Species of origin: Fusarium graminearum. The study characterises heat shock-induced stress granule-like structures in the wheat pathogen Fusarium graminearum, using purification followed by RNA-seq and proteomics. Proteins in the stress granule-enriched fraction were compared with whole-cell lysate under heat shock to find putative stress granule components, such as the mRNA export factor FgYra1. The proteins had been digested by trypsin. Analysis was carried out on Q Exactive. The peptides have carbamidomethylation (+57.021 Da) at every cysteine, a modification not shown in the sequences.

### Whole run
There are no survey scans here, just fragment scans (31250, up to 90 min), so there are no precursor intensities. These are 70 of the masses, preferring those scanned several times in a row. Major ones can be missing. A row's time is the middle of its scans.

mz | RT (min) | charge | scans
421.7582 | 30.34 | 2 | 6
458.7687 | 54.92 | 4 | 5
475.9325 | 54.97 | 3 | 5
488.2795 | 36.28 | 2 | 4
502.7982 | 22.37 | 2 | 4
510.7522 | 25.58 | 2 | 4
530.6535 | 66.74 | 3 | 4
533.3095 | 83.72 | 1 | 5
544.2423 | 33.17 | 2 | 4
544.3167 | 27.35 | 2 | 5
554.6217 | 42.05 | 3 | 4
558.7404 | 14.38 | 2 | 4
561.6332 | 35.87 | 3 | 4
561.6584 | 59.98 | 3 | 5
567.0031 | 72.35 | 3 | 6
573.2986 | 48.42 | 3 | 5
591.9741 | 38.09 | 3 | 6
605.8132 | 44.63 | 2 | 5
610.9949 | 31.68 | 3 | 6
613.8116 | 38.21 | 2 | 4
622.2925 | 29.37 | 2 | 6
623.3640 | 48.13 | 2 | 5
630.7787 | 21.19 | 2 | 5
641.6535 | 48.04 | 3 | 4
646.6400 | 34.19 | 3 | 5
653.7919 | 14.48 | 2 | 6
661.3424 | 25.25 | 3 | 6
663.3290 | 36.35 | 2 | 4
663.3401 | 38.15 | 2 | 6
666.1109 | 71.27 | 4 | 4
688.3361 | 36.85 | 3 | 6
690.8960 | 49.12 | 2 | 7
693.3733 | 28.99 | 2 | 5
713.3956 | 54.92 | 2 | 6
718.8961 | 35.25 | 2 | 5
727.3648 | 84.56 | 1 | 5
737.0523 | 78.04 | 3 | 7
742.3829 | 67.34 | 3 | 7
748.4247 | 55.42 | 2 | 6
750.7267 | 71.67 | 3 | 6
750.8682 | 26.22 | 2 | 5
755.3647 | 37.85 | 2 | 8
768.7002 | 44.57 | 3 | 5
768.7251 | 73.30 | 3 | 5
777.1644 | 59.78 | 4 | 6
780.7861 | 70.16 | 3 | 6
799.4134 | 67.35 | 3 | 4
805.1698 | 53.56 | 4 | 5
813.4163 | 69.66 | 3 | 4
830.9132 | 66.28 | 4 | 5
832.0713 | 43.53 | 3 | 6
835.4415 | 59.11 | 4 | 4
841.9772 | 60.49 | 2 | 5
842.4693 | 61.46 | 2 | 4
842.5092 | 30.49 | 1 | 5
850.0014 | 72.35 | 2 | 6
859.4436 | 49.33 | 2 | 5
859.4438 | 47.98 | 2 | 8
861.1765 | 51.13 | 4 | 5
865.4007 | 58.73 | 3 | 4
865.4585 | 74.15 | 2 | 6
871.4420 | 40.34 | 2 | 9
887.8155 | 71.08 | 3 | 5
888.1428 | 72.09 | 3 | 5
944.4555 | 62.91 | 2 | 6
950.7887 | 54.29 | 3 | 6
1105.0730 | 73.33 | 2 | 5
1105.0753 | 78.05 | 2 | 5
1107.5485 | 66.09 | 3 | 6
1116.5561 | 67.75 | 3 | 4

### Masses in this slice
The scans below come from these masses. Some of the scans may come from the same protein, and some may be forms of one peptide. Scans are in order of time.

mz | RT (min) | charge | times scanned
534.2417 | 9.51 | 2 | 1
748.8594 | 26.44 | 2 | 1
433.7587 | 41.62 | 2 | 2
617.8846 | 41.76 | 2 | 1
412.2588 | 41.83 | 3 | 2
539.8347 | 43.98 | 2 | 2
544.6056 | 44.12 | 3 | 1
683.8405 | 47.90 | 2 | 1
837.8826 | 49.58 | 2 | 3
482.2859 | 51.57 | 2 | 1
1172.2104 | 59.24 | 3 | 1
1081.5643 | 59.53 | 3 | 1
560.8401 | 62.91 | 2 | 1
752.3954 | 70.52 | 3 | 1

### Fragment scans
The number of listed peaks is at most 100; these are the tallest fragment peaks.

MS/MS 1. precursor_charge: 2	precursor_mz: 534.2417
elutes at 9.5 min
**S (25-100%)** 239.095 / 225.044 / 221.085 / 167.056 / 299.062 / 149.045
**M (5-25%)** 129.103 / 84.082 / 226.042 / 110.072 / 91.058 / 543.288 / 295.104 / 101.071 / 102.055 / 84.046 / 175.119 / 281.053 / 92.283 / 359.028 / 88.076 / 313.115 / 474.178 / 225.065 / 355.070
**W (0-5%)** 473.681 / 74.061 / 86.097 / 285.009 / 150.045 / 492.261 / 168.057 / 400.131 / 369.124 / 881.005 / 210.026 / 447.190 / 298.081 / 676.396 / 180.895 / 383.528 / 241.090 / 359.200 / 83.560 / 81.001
Suggested sequence: unassigned

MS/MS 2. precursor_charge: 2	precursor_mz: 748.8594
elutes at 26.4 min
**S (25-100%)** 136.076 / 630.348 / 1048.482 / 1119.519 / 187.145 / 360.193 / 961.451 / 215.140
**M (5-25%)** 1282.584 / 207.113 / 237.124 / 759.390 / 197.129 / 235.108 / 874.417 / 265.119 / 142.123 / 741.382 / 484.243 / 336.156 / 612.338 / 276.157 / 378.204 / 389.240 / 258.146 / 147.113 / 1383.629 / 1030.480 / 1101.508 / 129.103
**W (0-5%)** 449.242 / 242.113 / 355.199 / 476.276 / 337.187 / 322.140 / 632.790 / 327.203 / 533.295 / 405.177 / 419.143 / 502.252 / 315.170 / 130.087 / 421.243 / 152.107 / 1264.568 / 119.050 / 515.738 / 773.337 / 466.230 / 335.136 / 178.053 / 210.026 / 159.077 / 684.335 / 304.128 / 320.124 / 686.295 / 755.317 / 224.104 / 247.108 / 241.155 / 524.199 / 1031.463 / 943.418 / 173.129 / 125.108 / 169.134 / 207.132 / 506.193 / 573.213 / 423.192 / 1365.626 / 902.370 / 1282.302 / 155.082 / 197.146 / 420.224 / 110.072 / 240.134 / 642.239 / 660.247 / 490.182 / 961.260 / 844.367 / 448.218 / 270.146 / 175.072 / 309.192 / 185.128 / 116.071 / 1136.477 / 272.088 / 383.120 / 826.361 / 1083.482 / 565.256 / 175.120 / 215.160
Suggested sequence: ITYASSDEPGSIEK
Match confidence: high, 99%
Protein: Thioredoxin peroxidase (FG08677.1, V6RKY8, Gibberella zeae)
Ion assignments: 129.10 = y1-H2O, 130.09 = y1-NH3, 136.08 = Imm-Y, 147.11 = y1, 155.08 = int(PG), 159.08 = int(AS), 175.07 = int(SS), 187.15 = a2, 197.13 = b2-H2O, 207.11 = int(YA-CO), 215.14 = b2, 224.10 = int(PGS-H2O), 235.11 = int(YA), 237.12 = int(TY-CO), 242.11 = int(PGS), 247.11 = int(TY-H2O), 258.15 = y2-H2O, 265.12 = int(TY), 276.16 = y2, 304.13 = int(YAS-H2O), 322.14 = int(YAS), 336.16 = int(TYA), 355.20 = int(PGSI), 360.19 = b3-H2O, 378.20 = b3, 389.24 = y3, 419.14 = int(SSDE), 421.24 = a4, 423.19 = int(TYAS), 449.24 = b4, 476.28 = y4, 484.24 = int(PGSIE), 515.74 = y10-H2O^2+, 533.30 = y5, 612.34 = y6-H2O, 630.35 = y6, 632.79 = y12-H2O^2+, 741.38 = y7-H2O, 759.39 = y7, 874.42 = y8, 961.45 = y9, 1030.48 = y10-H2O, 1031.46 = y10-NH3, 1048.48 = y10, 1101.51 = y11-H2O, 1119.52 = y11, 1264.57 = y12-H2O, 1282.58 = y12, 1365.63 = y13-H2O, 1383.63 = y13

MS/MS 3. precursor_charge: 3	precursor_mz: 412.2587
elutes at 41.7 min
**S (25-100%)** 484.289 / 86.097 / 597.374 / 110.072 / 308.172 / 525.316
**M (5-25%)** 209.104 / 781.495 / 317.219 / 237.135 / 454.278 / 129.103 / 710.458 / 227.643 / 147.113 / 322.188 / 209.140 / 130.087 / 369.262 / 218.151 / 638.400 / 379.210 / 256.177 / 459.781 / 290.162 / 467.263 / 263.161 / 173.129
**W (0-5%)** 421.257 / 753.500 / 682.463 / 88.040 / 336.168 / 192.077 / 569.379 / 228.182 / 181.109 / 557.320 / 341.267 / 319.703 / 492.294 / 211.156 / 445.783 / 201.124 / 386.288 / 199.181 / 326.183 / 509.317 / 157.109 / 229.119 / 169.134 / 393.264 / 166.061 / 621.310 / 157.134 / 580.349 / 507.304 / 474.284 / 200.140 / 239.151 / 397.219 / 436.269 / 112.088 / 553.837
Suggested sequence: RVLDLLAHVAK
Match confidence: high, 99%
Protein: Glyceraldehyde-3-phosphate dehydrogenase (FUG_LOCUS356247, A0A2H3FL45, Gibberella zeae)
Ion assignments: 86.10 = Imm-L/I, 88.04 = Imm-D, 110.07 = Imm-H, 112.09 = Imm-R-NH3, 129.10 = y1-H2O, 130.09 = y1-NH3, 147.11 = y1, 181.11 = int(AH-CO), 200.14 = y2-H2O, 201.12 = y2-NH3, 209.10 = int(AH), 209.14 = int(HV-CO), 218.15 = y2, 227.64 = y4^2+, 228.18 = a2, 229.12 = int(LD), 237.14 = int(HV), 239.15 = b2-NH3, 256.18 = b2, 263.16 = y5^2+, 308.17 = int(AHV), 317.22 = y3, 319.70 = y6^2+, 322.19 = int(LAH), 341.27 = a3, 369.26 = b3, 379.21 = int(AHVA), 421.26 = int(LAHV), 436.27 = y4-H2O, 454.28 = y4, 459.78 = b8^2+, 467.26 = b4-NH3, 484.29 = b4, 509.32 = b9^2+, 525.32 = y5, 569.38 = a5, 580.35 = b5-NH3, 597.37 = b5, 638.40 = y6, 682.46 = a6, 710.46 = b6, 753.50 = a7, 781.50 = b7

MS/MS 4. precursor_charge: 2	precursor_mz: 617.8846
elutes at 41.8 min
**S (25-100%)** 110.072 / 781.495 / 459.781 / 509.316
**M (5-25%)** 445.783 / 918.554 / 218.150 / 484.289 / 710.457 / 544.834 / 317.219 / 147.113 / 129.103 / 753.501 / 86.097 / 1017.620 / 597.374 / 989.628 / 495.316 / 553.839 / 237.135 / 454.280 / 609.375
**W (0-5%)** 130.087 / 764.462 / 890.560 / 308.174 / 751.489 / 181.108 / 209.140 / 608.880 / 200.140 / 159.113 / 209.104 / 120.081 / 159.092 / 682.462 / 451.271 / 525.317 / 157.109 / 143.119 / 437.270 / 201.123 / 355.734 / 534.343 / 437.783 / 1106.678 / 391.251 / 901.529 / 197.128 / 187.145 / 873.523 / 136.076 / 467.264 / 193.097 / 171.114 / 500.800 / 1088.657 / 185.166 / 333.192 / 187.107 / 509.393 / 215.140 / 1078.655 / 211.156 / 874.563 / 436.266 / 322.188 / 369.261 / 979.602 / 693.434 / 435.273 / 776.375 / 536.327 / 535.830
The same neutral mass as scan 3, at another charge and at about the same time. The peaks in common include scan 3's b7, b8^2+, b9^2+, y1, y2, y3, y4 and y5.
Suggested sequence: RVLDLLAHVAK
Match confidence: high, 99%
Protein: Glyceraldehyde-3-phosphate dehydrogenase (FUG_LOCUS356247, A0A2H3FL45, Gibberella zeae)
Ion assignments: 86.10 = Imm-L/I, 110.07 = Imm-H, 129.10 = y1-H2O, 130.09 = y1-NH3, 143.12 = int(VA-CO), 147.11 = y1, 171.11 = int(VA), 181.11 = int(AH-CO), 200.14 = y2-H2O, 201.12 = y2-NH3, 209.10 = int(AH), 209.14 = int(HV-CO), 218.15 = y2, 237.14 = int(HV), 308.17 = int(AHV), 317.22 = y3, 322.19 = int(LAH), 355.73 = b6^2+, 369.26 = b3, 391.25 = b7^2+, 435.27 = int(LLAH), 436.27 = y4-H2O, 451.27 = b8-NH3^2+, 454.28 = y4, 459.78 = b8^2+, 467.26 = b4-NH3, 484.29 = b4, 500.80 = b9-NH3^2+, 509.32 = b9^2+, 525.32 = y5, 535.83 = b10-H2O^2+, 536.33 = b10-H2O^2+ isotope, 544.83 = b10^2+, 597.37 = b5, 608.88 = precursor-H2O^2+, 609.38 = precursor-NH3^2+, 682.46 = a6, 693.43 = b6-NH3, 710.46 = b6, 751.49 = y7, 753.50 = a7, 764.46 = b7-NH3, 781.50 = b7, 890.56 = a8, 901.53 = b8-NH3, 918.55 = b8, 979.60 = y9, 989.63 = a9, 1017.62 = b9, 1088.66 = b10

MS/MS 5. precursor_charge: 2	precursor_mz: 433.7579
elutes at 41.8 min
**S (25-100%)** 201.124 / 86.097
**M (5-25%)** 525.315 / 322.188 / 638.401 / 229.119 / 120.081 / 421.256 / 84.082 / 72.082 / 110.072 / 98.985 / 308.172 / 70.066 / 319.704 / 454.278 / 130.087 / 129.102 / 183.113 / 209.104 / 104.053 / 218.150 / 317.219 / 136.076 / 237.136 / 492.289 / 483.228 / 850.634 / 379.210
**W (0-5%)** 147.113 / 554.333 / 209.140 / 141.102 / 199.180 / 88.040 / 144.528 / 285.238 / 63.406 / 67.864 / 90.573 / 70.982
Relative to scan 3, this peptide measures about 368.25 Da lighter. Shared peaks include that scan's y1, y2, y3, y4, y5, y6 and y6^2+. Shifted by that mass: that scan's b5 to 229.12 (b2 here).
Suggested sequence: DLLAHVAK
Match confidence: high, 99%
Protein: Glyceraldehyde-3-phosphate dehydrogenase (FUG_LOCUS356247, A0A2H3FL45, Gibberella zeae)
Ion assignments: 72.08 = Imm-V, 84.08 = Imm-K-NH3, 86.10 = Imm-L/I, 88.04 = a1, 110.07 = Imm-H, 129.10 = y1-H2O, 130.09 = y1-NH3, 147.11 = y1, 201.12 = a2, 209.10 = int(AH), 209.14 = int(HV-CO), 218.15 = y2, 229.12 = b2, 237.14 = int(HV), 308.17 = int(AHV), 317.22 = y3, 319.70 = y6^2+, 322.19 = int(LAH), 379.21 = int(AHVA), 421.26 = int(LAHV), 454.28 = y4, 525.32 = y5, 638.40 = y6

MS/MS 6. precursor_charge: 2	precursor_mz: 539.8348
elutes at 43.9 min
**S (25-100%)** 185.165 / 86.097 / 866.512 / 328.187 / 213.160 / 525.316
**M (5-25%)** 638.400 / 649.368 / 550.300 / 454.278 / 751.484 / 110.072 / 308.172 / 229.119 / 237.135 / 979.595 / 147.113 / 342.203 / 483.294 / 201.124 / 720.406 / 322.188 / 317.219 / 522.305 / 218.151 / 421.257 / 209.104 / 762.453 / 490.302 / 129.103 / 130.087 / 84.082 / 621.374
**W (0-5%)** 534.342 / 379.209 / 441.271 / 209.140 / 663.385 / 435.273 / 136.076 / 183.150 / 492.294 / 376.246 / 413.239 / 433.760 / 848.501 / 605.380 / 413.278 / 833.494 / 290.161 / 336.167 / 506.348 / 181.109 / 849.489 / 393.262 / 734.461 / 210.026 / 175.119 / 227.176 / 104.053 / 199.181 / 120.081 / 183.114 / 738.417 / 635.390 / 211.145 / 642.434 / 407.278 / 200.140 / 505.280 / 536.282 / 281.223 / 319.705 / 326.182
Relative to scan 3, this peptide measures about 156.10 Da lighter. Recurring here: that scan's y1, y2, y3, y4, y5, y6 and y6^2+. Moved by the same mass: that scan's b3 to 213.16 (b2 here), b4 to 328.19 (b3 here), b5 to 441.27 (b4 here).
Suggested sequence: VLDLLAHVAK
Match confidence: high, 99%
Protein: Glyceraldehyde-3-phosphate dehydrogenase (FUG_LOCUS356247, A0A2H3FL45, Gibberella zeae)
Ion assignments: 84.08 = Imm-K-NH3, 86.10 = Imm-L/I, 110.07 = Imm-H, 129.10 = y1-H2O, 130.09 = y1-NH3, 147.11 = y1, 181.11 = int(AH-CO), 185.17 = a2, 199.18 = int(LL-CO), 200.14 = y2-H2O, 201.12 = y2-NH3, 209.10 = int(AH), 209.14 = int(HV-CO), 213.16 = b2, 218.15 = y2, 227.18 = int(LL), 229.12 = int(LD), 237.14 = int(HV), 308.17 = int(AHV), 317.22 = y3, 319.71 = y6^2+, 322.19 = int(LAH), 328.19 = b3, 342.20 = int(LDL), 376.25 = y7^2+, 379.21 = int(AHVA), 413.24 = int(DLLA), 413.28 = a4, 421.26 = int(LAHV), 433.76 = y8^2+, 435.27 = int(LLAH), 441.27 = b4, 454.28 = y4, 490.30 = y9^2+, 525.32 = y5, 621.37 = y6-NH3, 638.40 = y6, 734.46 = y7-NH3, 751.48 = y7, 762.45 = b7, 848.50 = y8-H2O, 849.49 = y8-NH3, 866.51 = y8, 979.60 = y9

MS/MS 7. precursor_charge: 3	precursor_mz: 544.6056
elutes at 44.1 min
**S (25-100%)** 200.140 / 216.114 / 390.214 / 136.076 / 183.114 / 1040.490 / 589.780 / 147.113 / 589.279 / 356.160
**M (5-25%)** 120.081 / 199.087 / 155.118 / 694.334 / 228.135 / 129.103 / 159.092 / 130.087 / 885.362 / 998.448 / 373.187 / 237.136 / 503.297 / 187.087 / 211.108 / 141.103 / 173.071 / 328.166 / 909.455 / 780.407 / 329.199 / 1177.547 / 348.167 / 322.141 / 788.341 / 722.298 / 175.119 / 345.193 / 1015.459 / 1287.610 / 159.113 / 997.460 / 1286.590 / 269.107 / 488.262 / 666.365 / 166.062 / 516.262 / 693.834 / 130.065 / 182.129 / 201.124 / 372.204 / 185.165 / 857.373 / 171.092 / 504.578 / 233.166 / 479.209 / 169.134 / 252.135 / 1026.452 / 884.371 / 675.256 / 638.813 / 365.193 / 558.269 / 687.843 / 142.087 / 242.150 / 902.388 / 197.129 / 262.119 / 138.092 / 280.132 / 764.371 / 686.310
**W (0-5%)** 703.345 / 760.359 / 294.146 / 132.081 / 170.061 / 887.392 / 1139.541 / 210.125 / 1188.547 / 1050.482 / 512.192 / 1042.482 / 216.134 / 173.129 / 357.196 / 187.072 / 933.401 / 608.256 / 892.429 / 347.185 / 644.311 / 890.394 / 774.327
Suggested sequence: no confident match

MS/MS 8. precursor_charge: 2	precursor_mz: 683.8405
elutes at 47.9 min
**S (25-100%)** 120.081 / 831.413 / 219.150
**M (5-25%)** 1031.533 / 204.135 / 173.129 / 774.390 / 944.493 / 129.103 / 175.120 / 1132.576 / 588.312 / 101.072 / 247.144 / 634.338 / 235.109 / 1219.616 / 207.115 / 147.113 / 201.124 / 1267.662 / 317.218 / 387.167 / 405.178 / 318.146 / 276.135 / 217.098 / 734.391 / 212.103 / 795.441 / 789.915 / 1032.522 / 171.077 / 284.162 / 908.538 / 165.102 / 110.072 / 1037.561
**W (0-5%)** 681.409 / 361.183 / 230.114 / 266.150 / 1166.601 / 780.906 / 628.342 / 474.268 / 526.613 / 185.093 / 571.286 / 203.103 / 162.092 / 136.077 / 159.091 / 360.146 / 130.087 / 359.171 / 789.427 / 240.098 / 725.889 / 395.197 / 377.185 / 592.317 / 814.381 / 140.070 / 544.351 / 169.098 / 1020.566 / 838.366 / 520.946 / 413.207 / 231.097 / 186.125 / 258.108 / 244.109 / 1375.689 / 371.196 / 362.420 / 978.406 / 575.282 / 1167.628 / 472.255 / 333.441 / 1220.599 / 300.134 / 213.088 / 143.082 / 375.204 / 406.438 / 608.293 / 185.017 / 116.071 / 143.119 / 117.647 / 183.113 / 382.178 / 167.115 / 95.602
Suggested sequence: FSTSIGWNLGER
Match confidence: high, 99%
Protein: Thioredoxin peroxidase (FG08677.1, V6RKY8, Gibberella zeae)
Ion assignments: 120.08 = Imm-F, 159.09 = Imm-W, 173.13 = int(SI-CO), 175.12 = y1, 183.11 = int(SI-H2O), 201.12 = int(SI), 207.12 = a2, 217.10 = b2-H2O, 235.11 = b2, 244.11 = int(GW), 318.15 = b3-H2O, 361.18 = y3, 405.18 = b4-H2O, 474.27 = y4, 571.29 = y5-NH3, 575.28 = b6-H2O, 588.31 = y5, 774.39 = y6, 814.38 = y7-NH3, 831.41 = y7, 944.49 = y8, 1031.53 = y9, 1132.58 = y10, 1219.62 = y11

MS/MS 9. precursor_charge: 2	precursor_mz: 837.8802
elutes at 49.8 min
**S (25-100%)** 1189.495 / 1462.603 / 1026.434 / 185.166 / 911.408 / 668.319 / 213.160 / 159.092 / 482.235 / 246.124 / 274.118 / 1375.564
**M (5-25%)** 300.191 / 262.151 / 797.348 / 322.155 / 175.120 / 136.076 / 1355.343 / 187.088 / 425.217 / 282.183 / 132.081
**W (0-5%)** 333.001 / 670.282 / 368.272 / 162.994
Suggested sequence: LVSWYDNEWGYSR
Match confidence: high, 99%
Protein: Glyceraldehyde-3-phosphate dehydrogenase (FUG_LOCUS356247, A0A2H3FL45, Gibberella zeae)
Ion assignments: 136.08 = Imm-Y, 159.09 = Imm-W, 175.12 = y1, 185.17 = a2, 213.16 = b2, 246.12 = int(SW-CO), 262.15 = y2, 274.12 = int(SW), 282.18 = b3-H2O, 300.19 = b3, 425.22 = y3, 482.24 = y4, 668.32 = y5, 797.35 = y6, 911.41 = y7, 1026.43 = y8, 1189.50 = y9, 1375.56 = y10, 1462.60 = y11

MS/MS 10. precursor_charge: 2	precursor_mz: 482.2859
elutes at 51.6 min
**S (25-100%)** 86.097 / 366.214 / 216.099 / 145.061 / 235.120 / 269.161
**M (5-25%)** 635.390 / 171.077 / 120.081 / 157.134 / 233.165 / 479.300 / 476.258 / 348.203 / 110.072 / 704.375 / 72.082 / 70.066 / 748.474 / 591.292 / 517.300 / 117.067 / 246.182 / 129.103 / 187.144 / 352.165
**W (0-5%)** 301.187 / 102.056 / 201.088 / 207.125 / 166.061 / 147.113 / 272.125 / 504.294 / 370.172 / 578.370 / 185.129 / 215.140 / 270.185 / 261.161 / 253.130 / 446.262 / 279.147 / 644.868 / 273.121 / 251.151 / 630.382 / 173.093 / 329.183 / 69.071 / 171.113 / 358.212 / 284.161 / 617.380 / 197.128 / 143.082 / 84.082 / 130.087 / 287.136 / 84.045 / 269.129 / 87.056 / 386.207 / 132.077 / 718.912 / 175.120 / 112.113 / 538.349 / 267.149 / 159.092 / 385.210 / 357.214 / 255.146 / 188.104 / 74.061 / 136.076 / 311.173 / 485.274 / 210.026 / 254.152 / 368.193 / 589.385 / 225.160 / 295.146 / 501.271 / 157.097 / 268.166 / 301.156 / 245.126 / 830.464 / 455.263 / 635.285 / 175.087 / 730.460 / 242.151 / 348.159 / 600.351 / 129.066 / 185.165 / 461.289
Suggested sequence: SGALGVLPHL
Match confidence: high, 99%
Protein: Thioredoxin peroxidase (FG08677.1, V6RKY8, Gibberella zeae)
Ion assignments: 70.07 = Imm-P, 72.08 = Imm-V, 86.10 = Imm-L/I, 110.07 = Imm-H, 117.07 = a2, 129.07 = int(GA), 129.10 = int(GV-CO), 145.06 = b2, 157.10 = int(GV), 157.13 = int(AL-CO), 171.11 = int(LG), 185.13 = int(AL), 188.10 = a3, 207.13 = int(PH-CO), 216.10 = b3, 235.12 = int(PH), 242.15 = int(GAL), 251.15 = y2-H2O, 269.16 = y2, 301.19 = a4, 311.17 = b4-H2O, 329.18 = b4, 348.20 = y3-H2O, 358.21 = a5, 366.21 = y3, 368.19 = b5-H2O, 386.21 = b5, 461.29 = y4-H2O, 479.30 = y4, 485.27 = b6, 578.37 = y5, 635.39 = y6, 748.47 = y7

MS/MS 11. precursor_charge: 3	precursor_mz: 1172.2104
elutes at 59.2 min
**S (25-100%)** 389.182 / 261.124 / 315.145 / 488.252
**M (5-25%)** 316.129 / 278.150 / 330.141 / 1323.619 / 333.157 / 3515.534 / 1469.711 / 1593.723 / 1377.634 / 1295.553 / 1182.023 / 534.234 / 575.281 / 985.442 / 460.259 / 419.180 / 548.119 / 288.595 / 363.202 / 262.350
Suggested sequence: none found

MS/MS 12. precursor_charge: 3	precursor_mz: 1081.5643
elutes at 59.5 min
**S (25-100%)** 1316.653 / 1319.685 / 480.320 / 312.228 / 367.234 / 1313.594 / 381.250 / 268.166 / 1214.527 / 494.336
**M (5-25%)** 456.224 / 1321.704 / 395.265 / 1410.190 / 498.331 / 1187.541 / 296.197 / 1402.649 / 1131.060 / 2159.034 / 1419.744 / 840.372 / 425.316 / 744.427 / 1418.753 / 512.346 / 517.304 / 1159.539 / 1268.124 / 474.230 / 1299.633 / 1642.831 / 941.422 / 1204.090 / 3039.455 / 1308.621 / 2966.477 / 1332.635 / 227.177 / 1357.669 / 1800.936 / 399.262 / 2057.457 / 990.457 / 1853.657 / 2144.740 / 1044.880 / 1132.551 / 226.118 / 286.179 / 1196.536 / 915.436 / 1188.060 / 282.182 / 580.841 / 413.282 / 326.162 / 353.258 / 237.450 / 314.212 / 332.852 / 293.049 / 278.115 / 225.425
Suggested sequence: VVLISVPGAFTPTCSASHVPSYVENIEQIK
Match confidence: fairly high, 90%
Protein: Thioredoxin peroxidase (FG08677.1, V6RKY8, Gibberella zeae)
Ion assignments: 226.12 = int(PGA), 312.23 = b3, 425.32 = b4, 494.34 = b5-H2O, 512.35 = b5, 517.30 = y4, 744.43 = y6, 1204.09 = y21^2+, 1268.12 = y23^2+, 1316.65 = y24^2+, 1319.69 = y11, 1357.67 = y25-NH3^2+, 1418.75 = y12, 1419.74 = y12 isotope, 1642.83 = y14, 1800.94 = y16, 2159.03 = y19, 2966.48 = b28-NH3

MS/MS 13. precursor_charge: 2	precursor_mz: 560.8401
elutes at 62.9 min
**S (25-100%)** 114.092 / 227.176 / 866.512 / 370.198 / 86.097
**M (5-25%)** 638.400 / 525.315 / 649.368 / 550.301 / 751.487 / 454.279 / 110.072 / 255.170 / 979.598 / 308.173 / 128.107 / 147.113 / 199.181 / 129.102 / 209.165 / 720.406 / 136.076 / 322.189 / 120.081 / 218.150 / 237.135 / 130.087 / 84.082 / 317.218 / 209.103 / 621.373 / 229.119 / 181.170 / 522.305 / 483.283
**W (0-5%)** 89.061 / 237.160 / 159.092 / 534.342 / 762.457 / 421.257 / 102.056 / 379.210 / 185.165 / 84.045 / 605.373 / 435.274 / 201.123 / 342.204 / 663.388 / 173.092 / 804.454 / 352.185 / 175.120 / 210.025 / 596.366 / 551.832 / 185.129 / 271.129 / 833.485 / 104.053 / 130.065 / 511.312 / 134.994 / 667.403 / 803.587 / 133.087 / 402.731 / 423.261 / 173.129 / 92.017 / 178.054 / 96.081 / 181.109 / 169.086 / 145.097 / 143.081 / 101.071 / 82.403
Compared with scan 6, this peptide measures about 42.01 Da heavier. The peaks in common include that scan's y2, y3, y4, y5, y6, y7, y8 and y9. Moved by the same mass: that scan's b2 to 255.17, b3 to 370.20, b4 to 483.28.
Suggested sequence: (ac)-VLDLLAHVAK
Match confidence: fairly high, 85%
Protein: Glyceraldehyde-3-phosphate dehydrogenase (FUG_LOCUS356247, A0A2H3FL45, Gibberella zeae)
Ion assignments: 84.08 = Imm-K-NH3, 86.10 = Imm-L/I, 110.07 = Imm-H, 114.09 = a1, 129.10 = y1-H2O, 130.09 = y1-NH3, 147.11 = y1, 181.11 = int(AH-CO), 185.13 = int(LA), 201.12 = y2-NH3, 209.10 = int(AH), 218.15 = y2, 227.18 = a2, 229.12 = int(LD), 237.14 = int(HV), 237.16 = b2-H2O, 255.17 = b2, 308.17 = int(AHV), 317.22 = y3, 322.19 = int(LAH), 342.20 = a3, 352.19 = b3-H2O, 370.20 = b3, 379.21 = int(AHVA), 402.73 = b7^2+, 421.26 = int(LAHV), 435.27 = int(LLAH), 454.28 = y4, 483.28 = b4, 525.32 = y5, 551.83 = precursor-H2O^2+, 596.37 = b5, 621.37 = y6-NH3, 638.40 = y6, 667.40 = b6, 751.49 = y7, 866.51 = y8, 979.60 = y9

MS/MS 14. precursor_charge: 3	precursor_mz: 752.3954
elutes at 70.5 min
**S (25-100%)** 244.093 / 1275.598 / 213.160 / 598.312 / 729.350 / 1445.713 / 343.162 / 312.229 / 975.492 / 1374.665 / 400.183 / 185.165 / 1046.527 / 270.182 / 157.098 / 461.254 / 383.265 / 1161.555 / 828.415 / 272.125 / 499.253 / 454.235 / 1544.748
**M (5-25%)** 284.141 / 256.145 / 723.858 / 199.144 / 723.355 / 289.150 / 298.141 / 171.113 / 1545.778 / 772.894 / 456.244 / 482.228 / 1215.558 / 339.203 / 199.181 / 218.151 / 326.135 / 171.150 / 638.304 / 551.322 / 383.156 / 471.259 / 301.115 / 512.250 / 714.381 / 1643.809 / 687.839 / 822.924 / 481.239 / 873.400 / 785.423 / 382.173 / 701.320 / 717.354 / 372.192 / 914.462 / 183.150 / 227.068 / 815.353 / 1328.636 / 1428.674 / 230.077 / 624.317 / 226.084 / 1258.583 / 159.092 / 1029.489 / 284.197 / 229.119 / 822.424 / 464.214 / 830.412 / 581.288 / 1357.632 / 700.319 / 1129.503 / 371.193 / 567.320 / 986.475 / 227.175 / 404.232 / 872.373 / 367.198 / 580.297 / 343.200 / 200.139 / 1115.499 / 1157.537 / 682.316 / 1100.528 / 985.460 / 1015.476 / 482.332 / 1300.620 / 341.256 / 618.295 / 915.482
Suggested sequence: GVDQVIVVAVNDAFVMHGWAK
Match confidence: high, 99%
Protein: Thioredoxin peroxidase (FG08677.1, V6RKY8, Gibberella zeae)
Ion assignments: 157.10 = b2, 159.09 = Imm-W, 171.11 = int(VA), 171.15 = int(VV-CO), 185.17 = int(VI-CO), 199.14 = int(VV), 200.14 = y2-H2O, 213.16 = int(VI), 218.15 = y2, 230.08 = int(ND), 244.09 = int(DQ), 270.18 = int(VVA), 272.13 = b3, 301.12 = int(NDA), 312.23 = int(VIV), 343.16 = int(VDQ), 372.19 = a4, 382.17 = b4-H2O, 383.16 = b4-NH3, 383.27 = int(IVVA), 400.18 = b4, 404.23 = y3, 456.24 = int(DQVI), 461.25 = y4, 471.26 = a5, 481.24 = b5-H2O, 482.23 = b5-NH3, 499.25 = b5, 598.31 = y5, 638.30 = y11^2+, 687.84 = y12^2+, 723.36 = y13^2+, 723.86 = y13^2+ isotope, 729.35 = y6, 772.89 = y14^2+, 822.42 = y15^2+, 822.92 = y15^2+ isotope, 828.42 = y7, 975.49 = y8, 1046.53 = y9, 1161.56 = y10, 1258.58 = y11-NH3, 1275.60 = y11, 1357.63 = y12-NH3, 1374.67 = y12, 1428.67 = y13-NH3, 1445.71 = y13

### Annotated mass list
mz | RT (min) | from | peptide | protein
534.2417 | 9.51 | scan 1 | unknown | -
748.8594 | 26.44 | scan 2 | ITYASSDEPGSIEK | Thioredoxin peroxidase (V6RKY8)
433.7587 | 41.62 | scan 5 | DLLAHVAK | Glyceraldehyde-3-phosphate dehydrogenase (A0A2H3FL45)
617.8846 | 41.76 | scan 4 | RVLDLLAHVAK | Glyceraldehyde-3-phosphate dehydrogenase (A0A2H3FL45)
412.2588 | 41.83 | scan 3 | RVLDLLAHVAK | Glyceraldehyde-3-phosphate dehydrogenase (A0A2H3FL45)
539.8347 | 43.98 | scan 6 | VLDLLAHVAK | Glyceraldehyde-3-phosphate dehydrogenase (A0A2H3FL45)
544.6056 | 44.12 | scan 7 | unknown | -
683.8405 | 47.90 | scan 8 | FSTSIGWNLGER | Thioredoxin peroxidase (V6RKY8)
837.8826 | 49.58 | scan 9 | LVSWYDNEWGYSR | Glyceraldehyde-3-phosphate dehydrogenase (A0A2H3FL45)
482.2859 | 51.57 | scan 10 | SGALGVLPHL | Thioredoxin peroxidase (V6RKY8)
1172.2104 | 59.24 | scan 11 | unknown | -
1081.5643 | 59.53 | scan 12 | VVLISVPGAFTPTCSASHVPSYVENIEQIK | Thioredoxin peroxidase (V6RKY8)
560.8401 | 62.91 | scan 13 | (ac)-VLDLLAHVAK | Glyceraldehyde-3-phosphate dehydrogenase (A0A2H3FL45)
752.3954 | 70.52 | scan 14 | GVDQVIVVAVNDAFVMHGWAK | Thioredoxin peroxidase (V6RKY8)

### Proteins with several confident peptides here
- Scans 2, 8, 10, 12 and 14: 5 peptides of Thioredoxin peroxidase (FG08677.1, V6RKY8, Gibberella zeae). These scans cover residues 48-77, 80-100, 119-130 and 143-166 of its 166 residues.
- Scans 3, 4, 5, 6, 9 and 13: 4 peptides of Glyceraldehyde-3-phosphate dehydrogenase (FUG_LOCUS356247, A0A2H3FL45, Gibberella zeae). These scans cover residues 310-333 of its 338 residues.